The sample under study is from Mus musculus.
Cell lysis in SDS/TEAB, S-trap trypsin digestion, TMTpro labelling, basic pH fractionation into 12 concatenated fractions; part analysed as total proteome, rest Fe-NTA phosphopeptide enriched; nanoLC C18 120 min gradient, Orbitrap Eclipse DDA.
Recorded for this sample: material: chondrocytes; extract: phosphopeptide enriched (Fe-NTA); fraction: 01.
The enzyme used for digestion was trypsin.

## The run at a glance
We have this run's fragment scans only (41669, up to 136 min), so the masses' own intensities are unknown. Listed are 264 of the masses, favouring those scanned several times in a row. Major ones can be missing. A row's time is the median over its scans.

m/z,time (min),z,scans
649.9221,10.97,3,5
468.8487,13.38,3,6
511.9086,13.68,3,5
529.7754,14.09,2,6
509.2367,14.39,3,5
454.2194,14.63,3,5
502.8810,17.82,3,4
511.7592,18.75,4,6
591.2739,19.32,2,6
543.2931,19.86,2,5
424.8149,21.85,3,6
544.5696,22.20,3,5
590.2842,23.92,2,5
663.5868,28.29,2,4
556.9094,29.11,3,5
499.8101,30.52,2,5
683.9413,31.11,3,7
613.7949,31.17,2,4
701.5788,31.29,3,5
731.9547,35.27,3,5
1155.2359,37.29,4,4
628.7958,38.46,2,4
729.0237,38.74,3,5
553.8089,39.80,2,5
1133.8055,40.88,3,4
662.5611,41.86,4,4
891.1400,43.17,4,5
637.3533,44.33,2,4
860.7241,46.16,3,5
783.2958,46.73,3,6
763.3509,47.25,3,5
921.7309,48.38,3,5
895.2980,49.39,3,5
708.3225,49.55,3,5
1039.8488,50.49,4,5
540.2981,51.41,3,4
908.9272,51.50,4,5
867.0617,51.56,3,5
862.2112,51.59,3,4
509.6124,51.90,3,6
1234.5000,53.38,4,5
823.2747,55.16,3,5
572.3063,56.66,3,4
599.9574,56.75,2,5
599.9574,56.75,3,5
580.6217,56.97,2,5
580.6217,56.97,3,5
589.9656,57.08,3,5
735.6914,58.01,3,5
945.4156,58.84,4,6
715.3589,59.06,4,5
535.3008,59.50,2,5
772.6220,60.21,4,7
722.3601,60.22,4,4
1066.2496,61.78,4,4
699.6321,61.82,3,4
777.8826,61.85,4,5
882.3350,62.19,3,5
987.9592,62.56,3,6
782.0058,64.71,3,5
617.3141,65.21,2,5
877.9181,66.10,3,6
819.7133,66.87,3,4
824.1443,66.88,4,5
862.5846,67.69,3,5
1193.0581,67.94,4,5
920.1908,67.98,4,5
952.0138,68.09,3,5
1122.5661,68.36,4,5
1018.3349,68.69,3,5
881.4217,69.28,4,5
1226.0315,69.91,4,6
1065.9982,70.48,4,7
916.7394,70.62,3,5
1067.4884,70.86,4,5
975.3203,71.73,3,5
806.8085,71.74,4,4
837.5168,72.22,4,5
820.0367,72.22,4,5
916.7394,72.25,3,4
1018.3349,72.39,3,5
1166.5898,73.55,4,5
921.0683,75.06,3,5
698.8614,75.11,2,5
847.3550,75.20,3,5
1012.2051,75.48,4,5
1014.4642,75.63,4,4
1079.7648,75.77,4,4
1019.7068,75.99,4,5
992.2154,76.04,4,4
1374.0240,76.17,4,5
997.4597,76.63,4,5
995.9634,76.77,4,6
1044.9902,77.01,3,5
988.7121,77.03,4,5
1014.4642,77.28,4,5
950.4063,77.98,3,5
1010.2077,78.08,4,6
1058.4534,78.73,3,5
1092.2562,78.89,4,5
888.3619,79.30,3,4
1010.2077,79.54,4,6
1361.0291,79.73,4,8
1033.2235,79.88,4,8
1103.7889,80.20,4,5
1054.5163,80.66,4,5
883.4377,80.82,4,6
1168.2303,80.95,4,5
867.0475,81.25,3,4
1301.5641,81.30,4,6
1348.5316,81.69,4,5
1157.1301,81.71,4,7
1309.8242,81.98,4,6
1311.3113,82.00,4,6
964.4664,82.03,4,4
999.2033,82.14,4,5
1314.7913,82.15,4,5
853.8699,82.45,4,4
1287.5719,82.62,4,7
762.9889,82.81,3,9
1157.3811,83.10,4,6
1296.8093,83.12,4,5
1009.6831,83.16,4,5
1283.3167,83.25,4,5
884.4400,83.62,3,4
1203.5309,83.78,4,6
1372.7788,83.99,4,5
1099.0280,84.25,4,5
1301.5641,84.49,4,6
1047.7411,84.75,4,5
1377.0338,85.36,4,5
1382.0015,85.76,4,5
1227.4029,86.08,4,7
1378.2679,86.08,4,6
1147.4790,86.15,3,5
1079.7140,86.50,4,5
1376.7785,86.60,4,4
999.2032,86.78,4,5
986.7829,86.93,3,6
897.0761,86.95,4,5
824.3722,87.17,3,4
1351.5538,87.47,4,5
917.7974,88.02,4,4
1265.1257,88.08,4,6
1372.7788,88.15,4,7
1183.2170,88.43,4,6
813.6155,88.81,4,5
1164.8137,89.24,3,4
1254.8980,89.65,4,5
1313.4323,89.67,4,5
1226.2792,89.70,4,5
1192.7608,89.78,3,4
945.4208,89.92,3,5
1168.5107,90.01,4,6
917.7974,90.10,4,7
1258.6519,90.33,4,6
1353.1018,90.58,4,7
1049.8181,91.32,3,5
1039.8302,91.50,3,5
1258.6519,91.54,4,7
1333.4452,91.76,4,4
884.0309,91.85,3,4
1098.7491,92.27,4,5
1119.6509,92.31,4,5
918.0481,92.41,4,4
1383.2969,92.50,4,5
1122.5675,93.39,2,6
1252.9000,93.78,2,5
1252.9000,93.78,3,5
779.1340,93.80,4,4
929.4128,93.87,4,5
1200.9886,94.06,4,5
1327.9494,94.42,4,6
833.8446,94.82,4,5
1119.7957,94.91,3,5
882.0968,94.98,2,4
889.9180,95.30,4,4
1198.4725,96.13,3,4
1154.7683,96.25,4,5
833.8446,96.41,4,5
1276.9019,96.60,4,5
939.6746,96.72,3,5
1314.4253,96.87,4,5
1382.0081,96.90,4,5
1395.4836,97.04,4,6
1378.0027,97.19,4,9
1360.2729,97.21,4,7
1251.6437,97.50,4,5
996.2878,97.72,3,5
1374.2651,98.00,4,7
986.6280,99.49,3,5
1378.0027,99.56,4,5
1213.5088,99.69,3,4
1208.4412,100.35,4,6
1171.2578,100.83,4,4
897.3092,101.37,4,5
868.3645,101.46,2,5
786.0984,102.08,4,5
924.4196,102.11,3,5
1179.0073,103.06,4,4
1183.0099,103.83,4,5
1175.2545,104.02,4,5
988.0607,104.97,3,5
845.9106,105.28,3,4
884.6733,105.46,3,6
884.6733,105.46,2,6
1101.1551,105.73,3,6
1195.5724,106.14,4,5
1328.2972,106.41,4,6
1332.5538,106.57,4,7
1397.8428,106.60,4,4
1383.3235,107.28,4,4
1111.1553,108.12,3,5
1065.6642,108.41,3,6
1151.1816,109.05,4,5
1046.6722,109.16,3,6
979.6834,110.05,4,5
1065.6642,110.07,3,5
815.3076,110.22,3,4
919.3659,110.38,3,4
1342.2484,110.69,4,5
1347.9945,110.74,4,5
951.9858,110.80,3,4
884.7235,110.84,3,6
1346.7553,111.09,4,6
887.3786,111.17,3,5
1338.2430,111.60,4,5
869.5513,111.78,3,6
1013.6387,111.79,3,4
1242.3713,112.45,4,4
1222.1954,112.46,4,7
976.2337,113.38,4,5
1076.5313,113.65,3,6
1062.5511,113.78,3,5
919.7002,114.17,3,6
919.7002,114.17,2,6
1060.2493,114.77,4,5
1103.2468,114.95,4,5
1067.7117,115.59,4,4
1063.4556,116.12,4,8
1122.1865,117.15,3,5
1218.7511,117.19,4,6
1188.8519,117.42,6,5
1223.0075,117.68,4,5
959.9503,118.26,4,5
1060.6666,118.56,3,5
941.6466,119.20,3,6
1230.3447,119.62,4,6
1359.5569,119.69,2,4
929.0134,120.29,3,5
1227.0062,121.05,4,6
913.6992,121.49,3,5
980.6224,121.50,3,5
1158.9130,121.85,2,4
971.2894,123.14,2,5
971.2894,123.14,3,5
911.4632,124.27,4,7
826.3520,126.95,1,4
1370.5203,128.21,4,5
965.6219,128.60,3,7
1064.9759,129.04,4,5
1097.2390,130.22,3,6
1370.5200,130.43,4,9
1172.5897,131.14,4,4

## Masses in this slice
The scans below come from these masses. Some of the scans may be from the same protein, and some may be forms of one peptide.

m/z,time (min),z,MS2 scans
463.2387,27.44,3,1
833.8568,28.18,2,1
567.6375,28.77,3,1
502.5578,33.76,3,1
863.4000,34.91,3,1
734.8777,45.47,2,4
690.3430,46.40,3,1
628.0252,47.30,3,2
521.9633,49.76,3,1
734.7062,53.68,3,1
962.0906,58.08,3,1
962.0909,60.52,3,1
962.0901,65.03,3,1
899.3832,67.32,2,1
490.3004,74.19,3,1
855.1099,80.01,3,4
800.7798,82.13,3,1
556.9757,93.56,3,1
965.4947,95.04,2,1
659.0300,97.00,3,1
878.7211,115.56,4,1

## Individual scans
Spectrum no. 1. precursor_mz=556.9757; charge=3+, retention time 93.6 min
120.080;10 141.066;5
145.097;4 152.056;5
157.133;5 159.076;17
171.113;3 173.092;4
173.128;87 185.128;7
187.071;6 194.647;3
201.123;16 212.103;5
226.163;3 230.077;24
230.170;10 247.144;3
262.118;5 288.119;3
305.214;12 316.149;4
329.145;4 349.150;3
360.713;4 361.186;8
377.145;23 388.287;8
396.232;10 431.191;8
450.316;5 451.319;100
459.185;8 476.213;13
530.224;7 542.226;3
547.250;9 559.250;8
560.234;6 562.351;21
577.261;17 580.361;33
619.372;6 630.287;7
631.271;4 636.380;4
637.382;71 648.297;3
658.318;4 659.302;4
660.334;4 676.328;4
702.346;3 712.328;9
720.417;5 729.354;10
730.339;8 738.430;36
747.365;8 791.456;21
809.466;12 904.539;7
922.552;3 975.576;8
Matched peaks: 451.319 = y1, 226.163 = y1^2, 580.361 = y2, 747.365 = y3, 809.466 = b4, 922.552 = b5, 562.351 = y2-H2O, 729.354 = y3-H2O, 730.339 = y3-NH3, 791.456 = b4-H2O, 904.539 = b5-H2O, 305.214 = cleaved tag
Possible identities:
* (tmtpro)-EIVYLS(ph)EK(tmtpro) (prob. 25%)
* anything else (prob. 75%)

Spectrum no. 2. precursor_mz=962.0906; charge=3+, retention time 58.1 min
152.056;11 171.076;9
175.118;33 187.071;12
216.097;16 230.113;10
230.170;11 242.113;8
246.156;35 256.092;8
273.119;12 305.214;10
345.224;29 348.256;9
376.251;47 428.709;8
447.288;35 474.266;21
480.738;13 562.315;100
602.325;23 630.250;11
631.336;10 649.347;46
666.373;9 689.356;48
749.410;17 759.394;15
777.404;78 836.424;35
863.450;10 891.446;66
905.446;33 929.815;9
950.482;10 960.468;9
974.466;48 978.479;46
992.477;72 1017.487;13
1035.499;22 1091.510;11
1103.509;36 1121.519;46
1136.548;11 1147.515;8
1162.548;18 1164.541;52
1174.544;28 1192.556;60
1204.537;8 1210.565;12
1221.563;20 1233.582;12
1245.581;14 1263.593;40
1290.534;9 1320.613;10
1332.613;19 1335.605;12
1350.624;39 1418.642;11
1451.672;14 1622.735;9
Matched peaks: 175.118 = y1, 246.156 = y2, 345.224 = y3, 474.266 = y4, 602.325 = y5, 689.356 = y6, 836.424 = y7, 1290.534 = y11, 376.251 = b1, 447.288 = b2, 562.315 = b3, 649.347 = b4, 777.404 = b5, 891.446 = b6, 978.479 = b7, 1035.499 = b8, 1164.541 = b9, 1221.563 = b10, 1335.605 = b11, 905.446 = y8-H3PO4, 992.477 = y9-H3PO4, 1121.519 = y10-H3PO4, 1192.556 = y11-H3PO4, 1263.593 = y12-H3PO4, 1350.624 = y13-H3PO4, 1451.672 = y14-H3PO4, 1622.735 = y16-H3PO4, 631.336 = b4-H2O, 759.394 = b5-H2O, 960.468 = b7-H2O, 1017.487 = b8-H2O, 1147.515 = b9-NH3, 1204.537 = b10-NH3, 1418.642 = b12-H2O, 348.256 = a1, 749.410 = a5, 863.450 = a6, 950.482 = a7, 1136.548 = a9, 187.071 = internal-AD, 216.097 = internal-SQ, 230.113 = internal-SAA, 273.119 = internal-GNT, 305.214 = cleaved tag
Possible identities:
* (tmtpro)-AADSQNSGEGNTSAAESS(ph)FSQEVAR (prob. 95%)

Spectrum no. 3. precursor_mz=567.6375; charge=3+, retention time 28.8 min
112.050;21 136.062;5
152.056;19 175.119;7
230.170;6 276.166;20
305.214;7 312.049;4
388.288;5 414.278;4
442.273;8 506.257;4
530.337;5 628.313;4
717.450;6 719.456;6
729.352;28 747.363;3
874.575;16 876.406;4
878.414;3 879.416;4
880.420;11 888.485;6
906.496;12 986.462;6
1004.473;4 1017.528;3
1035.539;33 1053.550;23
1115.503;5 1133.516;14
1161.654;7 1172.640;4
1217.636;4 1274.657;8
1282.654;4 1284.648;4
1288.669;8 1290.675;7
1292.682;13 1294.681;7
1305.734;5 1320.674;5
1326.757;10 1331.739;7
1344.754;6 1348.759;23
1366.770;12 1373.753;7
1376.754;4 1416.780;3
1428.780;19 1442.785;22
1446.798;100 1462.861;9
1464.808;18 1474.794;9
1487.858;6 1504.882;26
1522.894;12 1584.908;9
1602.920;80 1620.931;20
Matched peaks: 175.119 = y1, 276.166 = y2, 506.257 = y4, 442.273 = b1, 874.575 = b2, 729.352 = y7-H3PO4, 1161.654 = y8-H3PO4, 414.278 = a1, 305.214 = cleaved tag
Possible identities:
* (tmtpro)-HK(tmtpro)PGS(ph)TETR (prob. 85%)
* anything else (prob. 15%)

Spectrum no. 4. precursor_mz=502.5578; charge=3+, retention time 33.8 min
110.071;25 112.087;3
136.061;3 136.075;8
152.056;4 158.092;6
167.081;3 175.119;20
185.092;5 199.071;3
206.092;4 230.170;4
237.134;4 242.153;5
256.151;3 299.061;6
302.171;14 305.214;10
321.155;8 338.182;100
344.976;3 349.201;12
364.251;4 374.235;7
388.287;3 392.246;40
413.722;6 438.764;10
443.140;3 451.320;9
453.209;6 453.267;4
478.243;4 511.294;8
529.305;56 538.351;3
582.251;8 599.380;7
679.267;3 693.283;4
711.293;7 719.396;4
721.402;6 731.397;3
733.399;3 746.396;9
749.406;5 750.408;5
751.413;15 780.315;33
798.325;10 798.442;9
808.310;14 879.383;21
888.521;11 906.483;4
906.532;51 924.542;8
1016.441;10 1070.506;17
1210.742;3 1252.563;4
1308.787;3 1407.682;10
Matched peaks: 175.119 = y1, 338.182 = y2, 453.209 = y3, 582.251 = y4, 711.293 = y5, 392.246 = b1, 529.305 = b2, 158.092 = y1-NH3, 321.155 = y2-NH3, 693.283 = y5-H2O, 780.315 = y6-H3PO4, 879.383 = y7-H3PO4, 1016.441 = y8-H3PO4, 511.294 = b2-H2O, 256.151 = b2-H2O^2, 349.201 = b4-H3PO4^2, 413.722 = b5-H3PO4^2, 478.243 = b6-H3PO4^2, 1070.506 = b7-H3PO4, 364.251 = a1, 237.134 = internal-HV, 110.071 = immonium H, 112.087 = immonium R-NH3, 136.075 = immonium Y, 305.214 = cleaved tag
Possible identities:
* (tmtpro)-SHVS(ph)EEDYR (prob. 99%)

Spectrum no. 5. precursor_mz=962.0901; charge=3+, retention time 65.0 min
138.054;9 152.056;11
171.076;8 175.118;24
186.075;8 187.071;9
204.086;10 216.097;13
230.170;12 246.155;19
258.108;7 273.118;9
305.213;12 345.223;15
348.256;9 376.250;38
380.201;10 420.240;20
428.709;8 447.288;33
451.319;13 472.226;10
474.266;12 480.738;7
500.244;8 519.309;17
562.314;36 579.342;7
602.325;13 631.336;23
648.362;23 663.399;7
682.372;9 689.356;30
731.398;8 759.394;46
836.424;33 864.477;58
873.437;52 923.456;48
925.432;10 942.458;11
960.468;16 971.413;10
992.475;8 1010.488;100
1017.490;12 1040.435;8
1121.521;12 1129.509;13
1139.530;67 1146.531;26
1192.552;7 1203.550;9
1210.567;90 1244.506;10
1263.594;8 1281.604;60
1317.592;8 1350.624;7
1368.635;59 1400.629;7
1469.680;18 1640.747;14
Same precursor as scan 2, but 7 min later. A modification may sit on another residue here, which would move the fragments between the two sites. Shared peaks include scan 2's b3, y1, y2, y3, y4, y5, y6 and y7.
Matched peaks: 175.118 = y1, 246.155 = y2, 345.223 = y3, 474.266 = y4, 602.325 = y5, 689.356 = y6, 836.424 = y7, 923.456 = y8, 1010.488 = y9, 1139.530 = y10, 1210.567 = y11, 1281.604 = y12, 1368.635 = y13, 1469.680 = y14, 1640.747 = y16, 376.250 = b1, 447.288 = b2, 562.314 = b3, 971.413 = b6, 1244.506 = b9, 992.475 = y9-H2O, 1121.521 = y10-H2O, 1192.552 = y11-H2O, 1263.594 = y12-H2O, 1350.624 = y13-H2O, 631.336 = b4-H3PO4, 759.394 = b5-H3PO4, 873.437 = b6-H3PO4, 960.468 = b7-H3PO4, 1040.435 = b7-H2O, 1017.490 = b8-H3PO4, 1146.531 = b9-H3PO4, 1203.550 = b10-H3PO4, 1317.592 = b11-H3PO4, 348.256 = a1, 187.071 = internal-AD, 216.097 = internal-NT, 258.108 = internal-QE, 273.118 = internal-GNT, 305.213 = cleaved tag
Possible identities:
* (tmtpro)-AADS(ph)QNSGEGNTSAAESSFSQEVAR (prob. 99%)

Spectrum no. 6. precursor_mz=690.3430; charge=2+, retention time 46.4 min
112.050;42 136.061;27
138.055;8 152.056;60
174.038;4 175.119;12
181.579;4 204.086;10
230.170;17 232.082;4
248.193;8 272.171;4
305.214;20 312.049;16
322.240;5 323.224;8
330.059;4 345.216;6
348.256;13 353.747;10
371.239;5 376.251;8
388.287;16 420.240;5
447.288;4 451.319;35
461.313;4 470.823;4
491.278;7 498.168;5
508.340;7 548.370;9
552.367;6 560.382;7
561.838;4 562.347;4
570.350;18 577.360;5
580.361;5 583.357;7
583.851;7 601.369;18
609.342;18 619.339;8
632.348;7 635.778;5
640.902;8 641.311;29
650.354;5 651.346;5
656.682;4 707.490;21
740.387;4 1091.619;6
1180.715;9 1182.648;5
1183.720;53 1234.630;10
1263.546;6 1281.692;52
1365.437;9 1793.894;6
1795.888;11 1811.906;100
Matched peaks: none made
Possible identities: no peptide assigned

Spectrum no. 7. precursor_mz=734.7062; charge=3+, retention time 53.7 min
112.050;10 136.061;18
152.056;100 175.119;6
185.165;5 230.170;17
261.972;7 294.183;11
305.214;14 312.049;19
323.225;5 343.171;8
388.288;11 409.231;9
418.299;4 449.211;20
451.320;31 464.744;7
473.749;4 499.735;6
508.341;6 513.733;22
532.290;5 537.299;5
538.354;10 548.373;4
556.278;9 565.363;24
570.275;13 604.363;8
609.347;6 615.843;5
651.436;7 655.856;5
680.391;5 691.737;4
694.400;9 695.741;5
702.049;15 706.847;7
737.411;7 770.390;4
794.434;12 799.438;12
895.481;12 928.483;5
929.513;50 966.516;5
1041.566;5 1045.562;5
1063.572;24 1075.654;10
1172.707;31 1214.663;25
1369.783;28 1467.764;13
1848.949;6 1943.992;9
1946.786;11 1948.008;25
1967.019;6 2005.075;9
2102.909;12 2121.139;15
Matched peaks: 451.320 = y1, 508.341 = y2, 565.363 = y3, 680.391 = y4, 737.411 = y5, 794.434 = y6, 895.481 = y7, 966.516 = y8, 1063.572 = y9, 532.290 = y9^2, 343.171 = b3^2, 449.211 = b5^2, 513.733 = b6^2, 570.275 = b7^2, 1045.562 = y9-H2O, 294.183 = b3-H3PO4^2, 799.438 = b5-H3PO4, 928.483 = b6-H3PO4, 464.744 = b6-H3PO4^2, 1041.566 = b7-H3PO4, 655.856 = b10-H3PO4^2, 770.390 = b13-H3PO4^2, 702.049 = precursor-H3PO4^3, 305.214 = cleaved tag
Possible identities:
* (tmtpro)-GRS(ph)PDELPATGGDGGK(tmtpro) (prob. 99%)

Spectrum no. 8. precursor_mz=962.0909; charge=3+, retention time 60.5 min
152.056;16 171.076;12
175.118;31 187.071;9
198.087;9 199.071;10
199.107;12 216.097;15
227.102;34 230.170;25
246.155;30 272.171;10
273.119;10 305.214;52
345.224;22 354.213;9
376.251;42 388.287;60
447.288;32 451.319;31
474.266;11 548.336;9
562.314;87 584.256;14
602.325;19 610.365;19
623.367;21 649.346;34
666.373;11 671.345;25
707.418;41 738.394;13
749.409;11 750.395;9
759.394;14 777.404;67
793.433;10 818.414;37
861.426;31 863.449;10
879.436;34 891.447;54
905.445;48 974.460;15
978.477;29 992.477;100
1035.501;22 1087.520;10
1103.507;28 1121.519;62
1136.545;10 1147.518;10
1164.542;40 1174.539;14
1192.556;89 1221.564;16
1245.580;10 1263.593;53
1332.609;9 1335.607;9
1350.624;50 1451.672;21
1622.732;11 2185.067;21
The same precursor as scan 2, but 2 min later. A modification may sit on another residue here, which would move the fragments between the two sites. Shared peaks include that scan's b9, b10, b11, y1, y2, y3, y4 and y5.
Matched peaks: 175.118 = y1, 246.155 = y2, 345.224 = y3, 474.266 = y4, 602.325 = y5, 376.251 = b1, 447.288 = b2, 562.314 = b3, 649.346 = b4, 777.404 = b5, 891.447 = b6, 978.477 = b7, 1035.501 = b8, 1164.542 = b9, 1221.564 = b10, 1335.607 = b11, 671.345 = y6-H3PO4, 818.414 = y7-H3PO4, 905.445 = y8-H3PO4, 992.477 = y9-H3PO4, 1121.519 = y10-H3PO4, 1192.556 = y11-H3PO4, 1263.593 = y12-H3PO4, 1350.624 = y13-H3PO4, 1451.672 = y14-H3PO4, 1622.732 = y16-H3PO4, 759.394 = b5-H2O, 1147.518 = b9-NH3, 749.409 = a5, 863.449 = a6, 1136.545 = a9, 187.071 = internal-AD, 198.087 = internal-SQ-H2O, 216.097 = internal-SQ, 273.119 = internal-GNT, 305.214 = cleaved tag
Possible identities:
* (tmtpro)-AADSQNSGEGNTSAAESSFS(ph)QEVAR (prob. 99%)

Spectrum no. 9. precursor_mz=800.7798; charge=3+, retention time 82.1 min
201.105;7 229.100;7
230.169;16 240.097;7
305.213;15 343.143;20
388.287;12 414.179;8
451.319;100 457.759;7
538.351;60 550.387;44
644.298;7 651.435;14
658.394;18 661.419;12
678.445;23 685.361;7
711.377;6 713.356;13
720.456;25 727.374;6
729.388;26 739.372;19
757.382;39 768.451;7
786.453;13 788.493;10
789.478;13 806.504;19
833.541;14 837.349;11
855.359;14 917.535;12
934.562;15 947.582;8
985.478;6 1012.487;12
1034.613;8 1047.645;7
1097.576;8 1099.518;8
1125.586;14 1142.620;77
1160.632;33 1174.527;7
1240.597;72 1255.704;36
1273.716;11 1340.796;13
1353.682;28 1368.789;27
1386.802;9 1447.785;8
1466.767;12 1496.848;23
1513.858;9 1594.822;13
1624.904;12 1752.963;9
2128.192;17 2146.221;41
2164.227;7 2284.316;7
Matched peaks: 451.319 = y1, 550.387 = y2, 678.445 = y3, 806.504 = y4, 934.562 = y5, 1047.645 = y6, 1012.487 = b5, 1240.597 = b7, 1353.682 = b8, 1466.767 = b9, 1594.822 = b10, 661.419 = y3-NH3, 788.493 = y4-H2O, 789.478 = y4-NH3, 917.535 = y5-NH3, 658.394 = b3-H3PO4, 786.453 = b4-H3PO4, 457.759 = b5-H3PO4^2, 1142.620 = b7-H3PO4, 1255.704 = b8-H3PO4, 1368.789 = b9-H3PO4, 1496.848 = b10-H3PO4, 1624.904 = b11-H3PO4, 1752.963 = b12-H3PO4, 305.213 = cleaved tag
Possible identities:
* (tmtpro)-RQS(ph)QQLDLLQQQVK(tmtpro) (prob. 99%)

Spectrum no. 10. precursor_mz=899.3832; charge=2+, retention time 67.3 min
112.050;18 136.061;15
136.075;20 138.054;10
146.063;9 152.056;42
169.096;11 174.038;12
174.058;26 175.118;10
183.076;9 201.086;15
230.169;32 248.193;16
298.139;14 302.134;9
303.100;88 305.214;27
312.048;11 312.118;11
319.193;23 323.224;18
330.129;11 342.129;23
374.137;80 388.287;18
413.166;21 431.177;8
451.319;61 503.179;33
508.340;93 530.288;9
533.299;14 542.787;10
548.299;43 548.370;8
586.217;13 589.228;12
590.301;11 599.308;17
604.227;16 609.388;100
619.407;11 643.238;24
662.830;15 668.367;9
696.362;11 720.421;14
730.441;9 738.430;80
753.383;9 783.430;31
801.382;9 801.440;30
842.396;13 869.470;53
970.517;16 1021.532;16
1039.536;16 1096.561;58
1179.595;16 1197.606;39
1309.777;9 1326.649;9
Matched peaks: 451.319 = y1, 508.340 = y2, 609.388 = y3, 738.430 = y4, 869.470 = y5, 970.517 = y6, 174.058 = b1, 303.100 = b2, 374.137 = b3, 503.179 = b4, 604.227 = b5, 720.421 = y4-H2O, 1039.536 = y7-H3PO4, 1096.561 = y8-H3PO4, 1197.606 = y9-H3PO4, 599.308 = y9-H3PO4^2, 1326.649 = y10-H3PO4, 586.217 = b5-H2O, 643.238 = b6-H2O, 146.063 = a1, 183.076 = internal-EA-H2O, 201.086 = internal-EA, 302.134 = internal-AET, 312.118 = internal-EAE-H2O, 330.129 = internal-EAE, 431.177 = internal-EAET, 305.214 = cleaved tag
Possible identities:
* (ac)-MEAETGS(ph)TMETGK(tmtpro) (prob. 98%)

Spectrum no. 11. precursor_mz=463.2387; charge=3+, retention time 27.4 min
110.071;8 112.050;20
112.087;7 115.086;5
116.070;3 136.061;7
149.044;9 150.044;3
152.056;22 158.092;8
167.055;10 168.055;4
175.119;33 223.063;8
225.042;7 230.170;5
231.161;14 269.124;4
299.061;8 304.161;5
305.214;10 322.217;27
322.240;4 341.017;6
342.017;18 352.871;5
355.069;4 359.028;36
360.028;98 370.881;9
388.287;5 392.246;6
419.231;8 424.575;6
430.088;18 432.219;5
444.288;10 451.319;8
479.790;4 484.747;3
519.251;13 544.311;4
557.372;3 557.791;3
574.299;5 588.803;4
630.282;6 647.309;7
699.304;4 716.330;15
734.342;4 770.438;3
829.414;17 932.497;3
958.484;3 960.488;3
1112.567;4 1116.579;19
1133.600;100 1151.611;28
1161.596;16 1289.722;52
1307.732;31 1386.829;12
Matched peaks: 175.119 = y1, 304.161 = y2, 432.219 = y3, 519.251 = y4, 647.309 = y5, 231.161 = b1^2, 158.092 = y1-NH3, 630.282 = y5-NH3, 716.330 = y6-H3PO4, 829.414 = y7-H3PO4, 557.372 = b2-NH3, 322.217 = b3-H3PO4^2, 112.087 = immonium R-NH3, 305.214 = cleaved tag
Possible identities:
* (tmtpro)-RLS(ph)QSQER (prob. 99%)

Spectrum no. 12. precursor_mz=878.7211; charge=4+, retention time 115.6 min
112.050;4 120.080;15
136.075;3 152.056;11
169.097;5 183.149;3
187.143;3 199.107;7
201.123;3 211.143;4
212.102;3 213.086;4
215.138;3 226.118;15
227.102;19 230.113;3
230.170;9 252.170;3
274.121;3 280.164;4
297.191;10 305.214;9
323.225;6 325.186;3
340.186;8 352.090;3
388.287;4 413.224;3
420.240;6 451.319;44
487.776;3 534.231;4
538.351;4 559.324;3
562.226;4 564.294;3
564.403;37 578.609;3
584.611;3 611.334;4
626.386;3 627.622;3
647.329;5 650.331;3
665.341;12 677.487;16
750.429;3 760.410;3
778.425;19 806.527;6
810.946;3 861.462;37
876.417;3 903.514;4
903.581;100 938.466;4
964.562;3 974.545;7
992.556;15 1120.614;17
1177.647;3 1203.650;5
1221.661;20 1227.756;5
Matched peaks: 451.319 = y1, 564.403 = y2, 677.487 = y3, 806.527 = y4, 903.581 = y5, 1227.756 = y9, 420.240 = b1, 564.294 = b3, 665.341 = b4, 778.425 = b5, 992.556 = b7, 1120.614 = b8, 1221.661 = b9, 647.329 = b4-H2O, 760.410 = b5-H2O, 861.462 = b6-H2O, 974.545 = b7-H2O, 1203.650 = b9-H2O, 750.429 = a5, 964.562 = a7, 169.097 = internal-PA, 183.149 = internal-PI-CO, 187.143 = internal-TL-CO, 199.107 = internal-TP, 211.143 = internal-PI, 212.102 = internal-QT-H2O, 215.138 = internal-TL, 226.118 = internal-QP, 227.102 = internal-PE, 230.113 = internal-QT, 274.121 = internal-LC(cam), 325.186 = internal-PAGV, 340.186 = internal-PEI, 352.090 = internal-PSS(ph), 562.226 = internal-PSS(ph)PI, 305.214 = cleaved tag
Possible identities:
* (tmtpro)-DGSTLTLQTPSS(ph)PILC(cam)TQPAGVPEILK(tmtpro) (prob. 75%)
* (tmtpro)-DGSTLTLQTPS(ph)SPILC(cam)TQPAGVPEILK(tmtpro) (prob. 15%)
* (tmtpro)-DGSTLTLQTPSSPILC(cam)T(ph)QPAGVPEILK(tmtpro) (prob. 5%)
Localization is not certain.

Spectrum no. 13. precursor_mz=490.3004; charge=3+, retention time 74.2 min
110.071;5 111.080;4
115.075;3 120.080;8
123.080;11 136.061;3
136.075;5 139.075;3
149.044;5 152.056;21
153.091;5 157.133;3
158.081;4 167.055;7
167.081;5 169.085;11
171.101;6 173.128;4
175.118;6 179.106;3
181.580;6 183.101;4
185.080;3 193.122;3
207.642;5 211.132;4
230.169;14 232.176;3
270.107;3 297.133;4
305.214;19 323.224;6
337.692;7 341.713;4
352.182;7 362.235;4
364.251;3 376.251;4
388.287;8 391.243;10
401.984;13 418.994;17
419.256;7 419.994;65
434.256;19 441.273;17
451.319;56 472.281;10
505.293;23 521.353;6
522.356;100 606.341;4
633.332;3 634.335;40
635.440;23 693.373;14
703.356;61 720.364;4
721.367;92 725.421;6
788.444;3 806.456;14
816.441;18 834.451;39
Matched peaks: 451.319 = y1, 522.356 = y2, 635.440 = y3, 434.256 = b1, 505.293 = b2, 634.335 = b3, 721.367 = b4, 834.451 = b5, 703.356 = b4-H2O, 816.441 = b5-H2O, 606.341 = a3, 693.373 = a4, 806.456 = a5, 305.214 = cleaved tag
Possible identities:
* (tmtpro)-EAESLIAK(tmtpro) (prob. 99%)

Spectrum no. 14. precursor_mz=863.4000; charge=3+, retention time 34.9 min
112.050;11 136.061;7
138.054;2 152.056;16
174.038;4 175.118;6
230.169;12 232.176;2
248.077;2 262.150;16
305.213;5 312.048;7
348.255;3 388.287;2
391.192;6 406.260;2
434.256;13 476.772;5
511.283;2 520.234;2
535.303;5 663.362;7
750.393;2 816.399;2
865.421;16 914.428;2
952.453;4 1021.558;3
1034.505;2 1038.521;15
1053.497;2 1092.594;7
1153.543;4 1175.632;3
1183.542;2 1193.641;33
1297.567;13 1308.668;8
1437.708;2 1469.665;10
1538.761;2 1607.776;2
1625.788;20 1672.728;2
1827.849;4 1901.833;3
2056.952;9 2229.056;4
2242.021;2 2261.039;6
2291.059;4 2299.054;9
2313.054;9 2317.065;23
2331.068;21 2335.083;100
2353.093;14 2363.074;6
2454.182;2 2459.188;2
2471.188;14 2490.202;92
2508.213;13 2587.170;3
Matched peaks: 175.118 = y1, 262.150 = y2, 391.192 = y3, 520.234 = y4, 476.772 = y5^2, 434.256 = b1, 535.303 = b2, 663.362 = b3, 750.393 = b4, 865.421 = b5, 952.453 = b6, 1053.497 = b7, 1297.567 = b9, 1021.558 = y6-H3PO4, 511.283 = y6-H3PO4^2, 1092.594 = y7-H3PO4, 1193.641 = y8-H3PO4, 1308.668 = y9-H3PO4, 1437.708 = y10-H3PO4, 1538.761 = y11-H3PO4, 1625.788 = y12-H3PO4, 1827.849 = y14-H3PO4, 914.428 = y14-H3PO4^2, 2056.952 = y16-H3PO4, 2229.056 = b15-H3PO4, 406.260 = a1, 305.213 = cleaved tag
Possible identities:
* (tmtpro)-ETQSDSTEDTAS(ph)K(tmtpro)EESR (prob. 99%)

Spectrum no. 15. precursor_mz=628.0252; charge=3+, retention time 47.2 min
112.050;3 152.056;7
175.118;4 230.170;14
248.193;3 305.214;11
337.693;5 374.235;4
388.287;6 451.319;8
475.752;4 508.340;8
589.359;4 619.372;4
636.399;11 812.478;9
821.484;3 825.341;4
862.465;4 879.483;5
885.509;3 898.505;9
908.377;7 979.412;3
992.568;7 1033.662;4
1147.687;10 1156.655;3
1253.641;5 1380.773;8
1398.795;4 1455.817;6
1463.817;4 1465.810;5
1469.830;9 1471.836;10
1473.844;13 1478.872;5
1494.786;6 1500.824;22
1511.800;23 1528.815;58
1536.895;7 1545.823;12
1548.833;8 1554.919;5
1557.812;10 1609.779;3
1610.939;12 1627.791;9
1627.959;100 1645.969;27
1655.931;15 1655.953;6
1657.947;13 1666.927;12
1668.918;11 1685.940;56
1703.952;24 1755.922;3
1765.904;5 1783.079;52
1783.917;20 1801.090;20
Matched peaks: 451.319 = y1, 508.340 = y2, 636.399 = y3, 879.483 = y5, 619.372 = y3-NH3, 862.465 = y5-NH3, 1033.662 = b4-H3PO4, 305.214 = cleaved tag
Possible identities:
* (tmtpro)-S(ph)K(tmtpro)VQDQGK(tmtpro) (prob. 90%)

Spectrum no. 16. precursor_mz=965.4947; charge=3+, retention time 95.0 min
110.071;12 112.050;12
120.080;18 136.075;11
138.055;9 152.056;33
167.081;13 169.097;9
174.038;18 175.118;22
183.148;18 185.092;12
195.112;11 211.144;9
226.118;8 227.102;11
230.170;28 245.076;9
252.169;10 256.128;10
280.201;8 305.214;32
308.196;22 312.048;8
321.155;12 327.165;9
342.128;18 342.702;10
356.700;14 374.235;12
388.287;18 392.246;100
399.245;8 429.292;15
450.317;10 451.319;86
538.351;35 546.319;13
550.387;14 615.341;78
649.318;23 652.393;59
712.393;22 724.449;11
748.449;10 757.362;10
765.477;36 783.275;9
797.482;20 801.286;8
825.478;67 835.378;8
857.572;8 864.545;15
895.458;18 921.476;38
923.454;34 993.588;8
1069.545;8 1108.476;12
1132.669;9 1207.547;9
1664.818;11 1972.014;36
Matched peaks: 451.319 = y1, 538.351 = y2, 652.393 = y3, 765.477 = y4, 864.545 = y5, 993.588 = y6, 1664.818 = y13, 1972.014 = y16, 392.246 = b1, 546.319 = b3, 923.454 = b6, 748.449 = y4-NH3, 374.235 = y4-H2O^2, 615.341 = b4-H3PO4, 712.393 = b5-H3PO4, 825.478 = b6-H3PO4, 1132.669 = b9-H3PO4, 895.458 = a6, 183.148 = internal-PL-CO, 195.112 = internal-PP, 211.144 = internal-PL, 227.102 = internal-PE, 245.076 = internal-ED, 308.196 = internal-PLP, 342.128 = internal-PED, 649.318 = internal-PPLPED, 305.214 = cleaved tag
Possible identities:
* (tmtpro)-SPGS(ph)PLPPLPEDGEGSEVINSK(tmtpro) (prob. 99%)

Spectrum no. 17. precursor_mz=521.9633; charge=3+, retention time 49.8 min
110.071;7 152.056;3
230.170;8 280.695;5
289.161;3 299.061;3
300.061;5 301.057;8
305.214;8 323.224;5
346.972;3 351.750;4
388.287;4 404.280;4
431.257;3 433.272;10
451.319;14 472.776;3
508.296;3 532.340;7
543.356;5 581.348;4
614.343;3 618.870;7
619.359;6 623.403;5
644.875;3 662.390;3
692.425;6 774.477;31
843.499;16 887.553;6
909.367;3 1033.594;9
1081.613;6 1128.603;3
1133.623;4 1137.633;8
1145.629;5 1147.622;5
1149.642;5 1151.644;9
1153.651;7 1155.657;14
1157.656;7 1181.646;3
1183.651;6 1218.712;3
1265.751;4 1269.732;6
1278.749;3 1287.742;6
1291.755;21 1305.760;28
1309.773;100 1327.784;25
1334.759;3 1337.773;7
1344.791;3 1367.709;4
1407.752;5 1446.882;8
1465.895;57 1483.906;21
Matched peaks: 451.319 = y1, 623.403 = y3, 404.280 = b1, 280.695 = b2^2, 774.477 = b4, 692.425 = y4-H3PO4, 543.356 = b2-NH3, 843.499 = b5-H3PO4, 472.776 = b6-H3PO4^2, 508.296 = b7-H3PO4^2, 305.214 = cleaved tag
Possible identities:
* (tmtpro)-VRVDS(ph)TAK(tmtpro) (prob. 90%)
* (tmtpro)-VRVDST(ph)AK(tmtpro) (prob. 5%)
Localization is not certain.

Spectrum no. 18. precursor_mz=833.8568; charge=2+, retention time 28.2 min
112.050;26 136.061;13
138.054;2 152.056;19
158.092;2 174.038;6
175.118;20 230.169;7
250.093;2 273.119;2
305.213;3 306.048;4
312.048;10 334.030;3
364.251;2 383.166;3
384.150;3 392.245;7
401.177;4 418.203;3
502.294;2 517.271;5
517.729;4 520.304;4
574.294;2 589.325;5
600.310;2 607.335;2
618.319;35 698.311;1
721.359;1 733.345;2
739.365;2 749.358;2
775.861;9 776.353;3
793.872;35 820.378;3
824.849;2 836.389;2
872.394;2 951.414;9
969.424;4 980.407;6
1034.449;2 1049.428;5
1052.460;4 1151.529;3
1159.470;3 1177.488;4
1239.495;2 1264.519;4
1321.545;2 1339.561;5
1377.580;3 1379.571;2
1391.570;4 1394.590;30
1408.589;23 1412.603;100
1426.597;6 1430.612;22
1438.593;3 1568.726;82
Matched peaks: 175.118 = y1, 418.203 = y3, 517.271 = y4, 618.319 = y5, 733.345 = y6, 820.378 = y7, 980.407 = y8, 392.245 = b1, 520.304 = b2, 158.092 = y1-NH3, 273.119 = y2-NH3, 401.177 = y3-NH3, 600.310 = y5-H2O, 1049.428 = y9-H3PO4, 1177.488 = y10-H3PO4, 502.294 = b2-H2O, 589.325 = b3-H3PO4, 749.358 = b4-H3PO4, 836.389 = b5-H3PO4, 951.414 = b6-H3PO4, 1052.460 = b7-H3PO4, 1151.529 = b8-H3PO4, 364.251 = a1, 824.849 = precursor-H2O^2, 305.213 = cleaved tag
Possible identities:
* (tmtpro)-SQS(ph)C(cam)SDTVQDR (prob. 98%)

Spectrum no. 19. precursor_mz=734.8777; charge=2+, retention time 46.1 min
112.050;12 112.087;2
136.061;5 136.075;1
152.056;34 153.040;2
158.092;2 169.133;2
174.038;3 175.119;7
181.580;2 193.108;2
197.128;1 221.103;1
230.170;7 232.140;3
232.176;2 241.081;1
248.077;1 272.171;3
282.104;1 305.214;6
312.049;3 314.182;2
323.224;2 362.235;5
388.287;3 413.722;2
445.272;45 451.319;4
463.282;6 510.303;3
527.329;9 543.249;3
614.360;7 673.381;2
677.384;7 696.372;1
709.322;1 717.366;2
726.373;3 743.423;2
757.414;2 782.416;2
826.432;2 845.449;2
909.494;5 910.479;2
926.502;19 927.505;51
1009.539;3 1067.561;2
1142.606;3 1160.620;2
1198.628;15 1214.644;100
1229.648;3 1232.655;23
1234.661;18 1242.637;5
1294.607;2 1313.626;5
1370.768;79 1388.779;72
Matched peaks: 175.119 = y1, 232.140 = y2, 527.329 = y5, 614.360 = y6, 926.502 = y9, 362.235 = b1, 543.249 = b2, 158.092 = y1-NH3, 314.182 = y3-NH3, 510.303 = y5-NH3, 1009.539 = y10-H3PO4, 445.272 = b2-H3PO4, 709.322 = b4-H2O, 757.414 = b5-H3PO4, 112.087 = immonium R-NH3, 305.214 = cleaved tag
Possible identities:
* (tmtpro)-GT(ph)PSQSPVVGR (prob. 99%)

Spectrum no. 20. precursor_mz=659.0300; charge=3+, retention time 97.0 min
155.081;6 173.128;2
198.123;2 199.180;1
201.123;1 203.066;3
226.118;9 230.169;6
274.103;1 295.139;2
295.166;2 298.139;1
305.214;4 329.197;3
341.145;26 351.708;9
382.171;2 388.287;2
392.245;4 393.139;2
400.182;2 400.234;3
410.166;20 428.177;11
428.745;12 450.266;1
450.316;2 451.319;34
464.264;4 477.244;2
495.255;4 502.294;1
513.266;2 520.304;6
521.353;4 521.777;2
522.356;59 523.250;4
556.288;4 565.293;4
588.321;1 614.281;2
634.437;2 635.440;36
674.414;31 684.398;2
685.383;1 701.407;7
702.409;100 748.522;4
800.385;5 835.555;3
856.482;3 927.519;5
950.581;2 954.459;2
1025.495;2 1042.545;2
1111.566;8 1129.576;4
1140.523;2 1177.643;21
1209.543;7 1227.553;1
Matched peaks: 451.319 = y1, 522.356 = y2, 635.440 = y3, 748.522 = y4, 835.555 = y5, 950.581 = y6, 392.245 = b1, 520.304 = b2, 800.385 = b4, 954.459 = b6, 1025.495 = b7, 1140.523 = b8, 1227.553 = b9, 502.294 = b2-H2O, 702.409 = b4-H3PO4, 856.482 = b6-H3PO4, 927.519 = b7-H3PO4, 1042.545 = b8-H3PO4, 1129.576 = b9-H3PO4, 1209.543 = b9-H2O, 155.081 = internal-PG, 173.128 = internal-SL-CO, 201.123 = internal-SL, 203.066 = internal-DS, 226.118 = internal-PGA, 274.103 = internal-ADS, 341.145 = internal-PGAD, 428.177 = internal-PGADS, 305.214 = cleaved tag
Possible identities:
* (tmtpro)-SQS(ph)LPGADSLLAK(tmtpro) (prob. 99%)

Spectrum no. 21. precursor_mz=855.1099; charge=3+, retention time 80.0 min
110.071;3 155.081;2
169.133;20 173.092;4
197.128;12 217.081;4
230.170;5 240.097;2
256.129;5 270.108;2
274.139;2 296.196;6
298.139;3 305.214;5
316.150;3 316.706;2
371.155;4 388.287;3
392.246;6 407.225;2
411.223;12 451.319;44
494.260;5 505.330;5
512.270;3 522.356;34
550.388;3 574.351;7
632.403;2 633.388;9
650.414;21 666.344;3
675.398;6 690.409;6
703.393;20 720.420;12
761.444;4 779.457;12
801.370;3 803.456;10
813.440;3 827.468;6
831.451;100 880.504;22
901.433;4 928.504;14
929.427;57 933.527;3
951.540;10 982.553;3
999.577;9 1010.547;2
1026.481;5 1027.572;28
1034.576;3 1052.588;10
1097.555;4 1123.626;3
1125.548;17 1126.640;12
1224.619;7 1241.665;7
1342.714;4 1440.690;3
Matched peaks: 451.319 = y1, 522.356 = y2, 650.414 = y3, 779.457 = y4, 880.504 = y5, 951.540 = y6, 1052.588 = y7, 1123.626 = y8, 392.246 = b1, 505.330 = b2, 801.370 = b4, 929.427 = b5, 1026.481 = b6, 1125.548 = b7, 1224.619 = b8, 1440.690 = b10, 632.403 = y3-H2O, 633.388 = y3-NH3, 761.444 = y4-H2O, 933.527 = y6-H2O, 1034.576 = y7-H2O, 574.351 = b3-H3PO4, 703.393 = b4-H3PO4, 831.451 = b5-H3PO4, 928.504 = b6-H3PO4, 1027.572 = b7-H3PO4, 1126.640 = b8-H3PO4, 1241.665 = b9-H3PO4, 1342.714 = b10-H3PO4, 901.433 = a5, 1097.555 = a7, 155.081 = internal-TA-H2O, 169.133 = internal-PV-CO, 173.092 = internal-TA, 197.128 = internal-PV, 217.081 = internal-DT, 256.129 = internal-TAT-H2O, 274.139 = internal-TAT, 296.196 = internal-PVV, 298.139 = internal-VDT-H2O, 316.150 = internal-VDT, 411.223 = internal-PVVD, 512.270 = internal-PVVDT, 305.214 = cleaved tag
Possible identities:
* (tmtpro)-SLS(ph)EQPVVDTATATEQAK(tmtpro) (prob. 99%)

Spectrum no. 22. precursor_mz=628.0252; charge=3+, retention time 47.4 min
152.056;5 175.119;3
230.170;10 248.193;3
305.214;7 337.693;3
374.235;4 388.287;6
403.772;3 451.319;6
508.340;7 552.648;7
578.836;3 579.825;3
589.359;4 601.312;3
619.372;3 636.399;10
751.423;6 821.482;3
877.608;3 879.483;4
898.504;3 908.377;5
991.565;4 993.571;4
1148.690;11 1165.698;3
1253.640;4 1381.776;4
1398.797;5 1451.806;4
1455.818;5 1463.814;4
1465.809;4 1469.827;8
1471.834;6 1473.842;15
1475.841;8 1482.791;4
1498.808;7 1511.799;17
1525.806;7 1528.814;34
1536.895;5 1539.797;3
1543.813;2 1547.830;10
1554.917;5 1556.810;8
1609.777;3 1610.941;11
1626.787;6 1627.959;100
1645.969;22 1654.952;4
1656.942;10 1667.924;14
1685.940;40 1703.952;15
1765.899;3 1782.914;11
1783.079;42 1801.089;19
Same precursor as scan 15 and at about the same time. Recurring here: that scan's y1, y2, y3 and y5.
Matched peaks: 451.319 = y1, 508.340 = y2, 636.399 = y3, 751.423 = y4, 879.483 = y5, 619.372 = y3-NH3, 403.772 = b2-H3PO4^2, 1148.690 = b5-H3PO4, 305.214 = cleaved tag
Possible identities:
* (tmtpro)-S(ph)K(tmtpro)VQDQGK(tmtpro) (prob. 90%)

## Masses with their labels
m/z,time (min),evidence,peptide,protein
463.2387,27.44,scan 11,(tmtpro)-RLS(ph)QSQER,Tpr
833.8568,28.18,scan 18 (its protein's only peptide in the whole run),(tmtpro)-SQS(ph)C(cam)SDTVQDR,Rnf169 (rests on one peptide)
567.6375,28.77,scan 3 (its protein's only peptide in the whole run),(tmtpro)-HK(tmtpro)PGS(ph)TETR,Ssb (rests on one peptide)
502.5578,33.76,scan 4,(tmtpro)-SHVS(ph)EEDYR,Dmp1
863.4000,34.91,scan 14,(tmtpro)-ETQSDSTEDTAS(ph)K(tmtpro)EESR,Dmp1
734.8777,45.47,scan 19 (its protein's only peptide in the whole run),(tmtpro)-GT(ph)PSQSPVVGR,Agfg1 (rests on one peptide)
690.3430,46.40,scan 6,unlabelled,-
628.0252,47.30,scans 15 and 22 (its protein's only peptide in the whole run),(tmtpro)-S(ph)K(tmtpro)VQDQGK(tmtpro),Suco (rests on one peptide)
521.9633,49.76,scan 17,(tmtpro)-VRVDS(ph)TAK(tmtpro) (site uncertain),Cct2
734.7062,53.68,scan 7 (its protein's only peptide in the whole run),(tmtpro)-GRS(ph)PDELPATGGDGGK(tmtpro),Diaph1 (rests on one peptide)
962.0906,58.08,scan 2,(tmtpro)-AADSQNSGEGNTSAAESS(ph)FSQEVAR,Tpr
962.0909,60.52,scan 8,(tmtpro)-AADSQNSGEGNTSAAESSFS(ph)QEVAR,Tpr
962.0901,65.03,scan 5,(tmtpro)-AADS(ph)QNSGEGNTSAAESSFSQEVAR,Tpr
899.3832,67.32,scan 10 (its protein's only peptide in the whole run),(ac)-MEAETGS(ph)TMETGK(tmtpro),Phex (rests on one peptide)
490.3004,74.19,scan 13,(tmtpro)-EAESLIAK(tmtpro),Cct2
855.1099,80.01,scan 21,(tmtpro)-SLS(ph)EQPVVDTATATEQAK(tmtpro),Nelfe
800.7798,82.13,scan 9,(tmtpro)-RQS(ph)QQLDLLQQQVK(tmtpro),Rai14
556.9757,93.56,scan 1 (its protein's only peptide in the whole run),(tmtpro)-EIVYLS(ph)EK(tmtpro) (only a guess),"Cct8l1, if the peptide is right (rests on one peptide)"
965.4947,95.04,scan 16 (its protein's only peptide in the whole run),(tmtpro)-SPGS(ph)PLPPLPEDGEGSEVINSK(tmtpro),Lin37 (rests on one peptide)
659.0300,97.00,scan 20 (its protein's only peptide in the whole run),(tmtpro)-SQS(ph)LPGADSLLAK(tmtpro),Trrap (rests on one peptide)
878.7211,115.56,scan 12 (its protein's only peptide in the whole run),(tmtpro)-DGSTLTLQTPSS(ph)PILC(cam)TQPAGVPEILK(tmtpro) (site uncertain),Nfat5 (rests on one peptide)

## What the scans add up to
- Scans 2, 5, 8 and 11: 2 peptides of Nucleoprotein TPR (Tpr, F6ZDS4). These scans cover residues 134-141 and 2099-2123 of its 2431 residues.
- Scans 4 and 14: 2 peptides of Dentin matrix acidic phosphoprotein 1 (Dmp1, O55188). These scans cover residues 266-274 and 284-300 of its 503 residues.
- Scans 13 and 17: 2 peptides of T-complex protein 1 subunit beta (Cct2, P80314). These scans cover residues 112-119 and 256-263 of its 535 residues.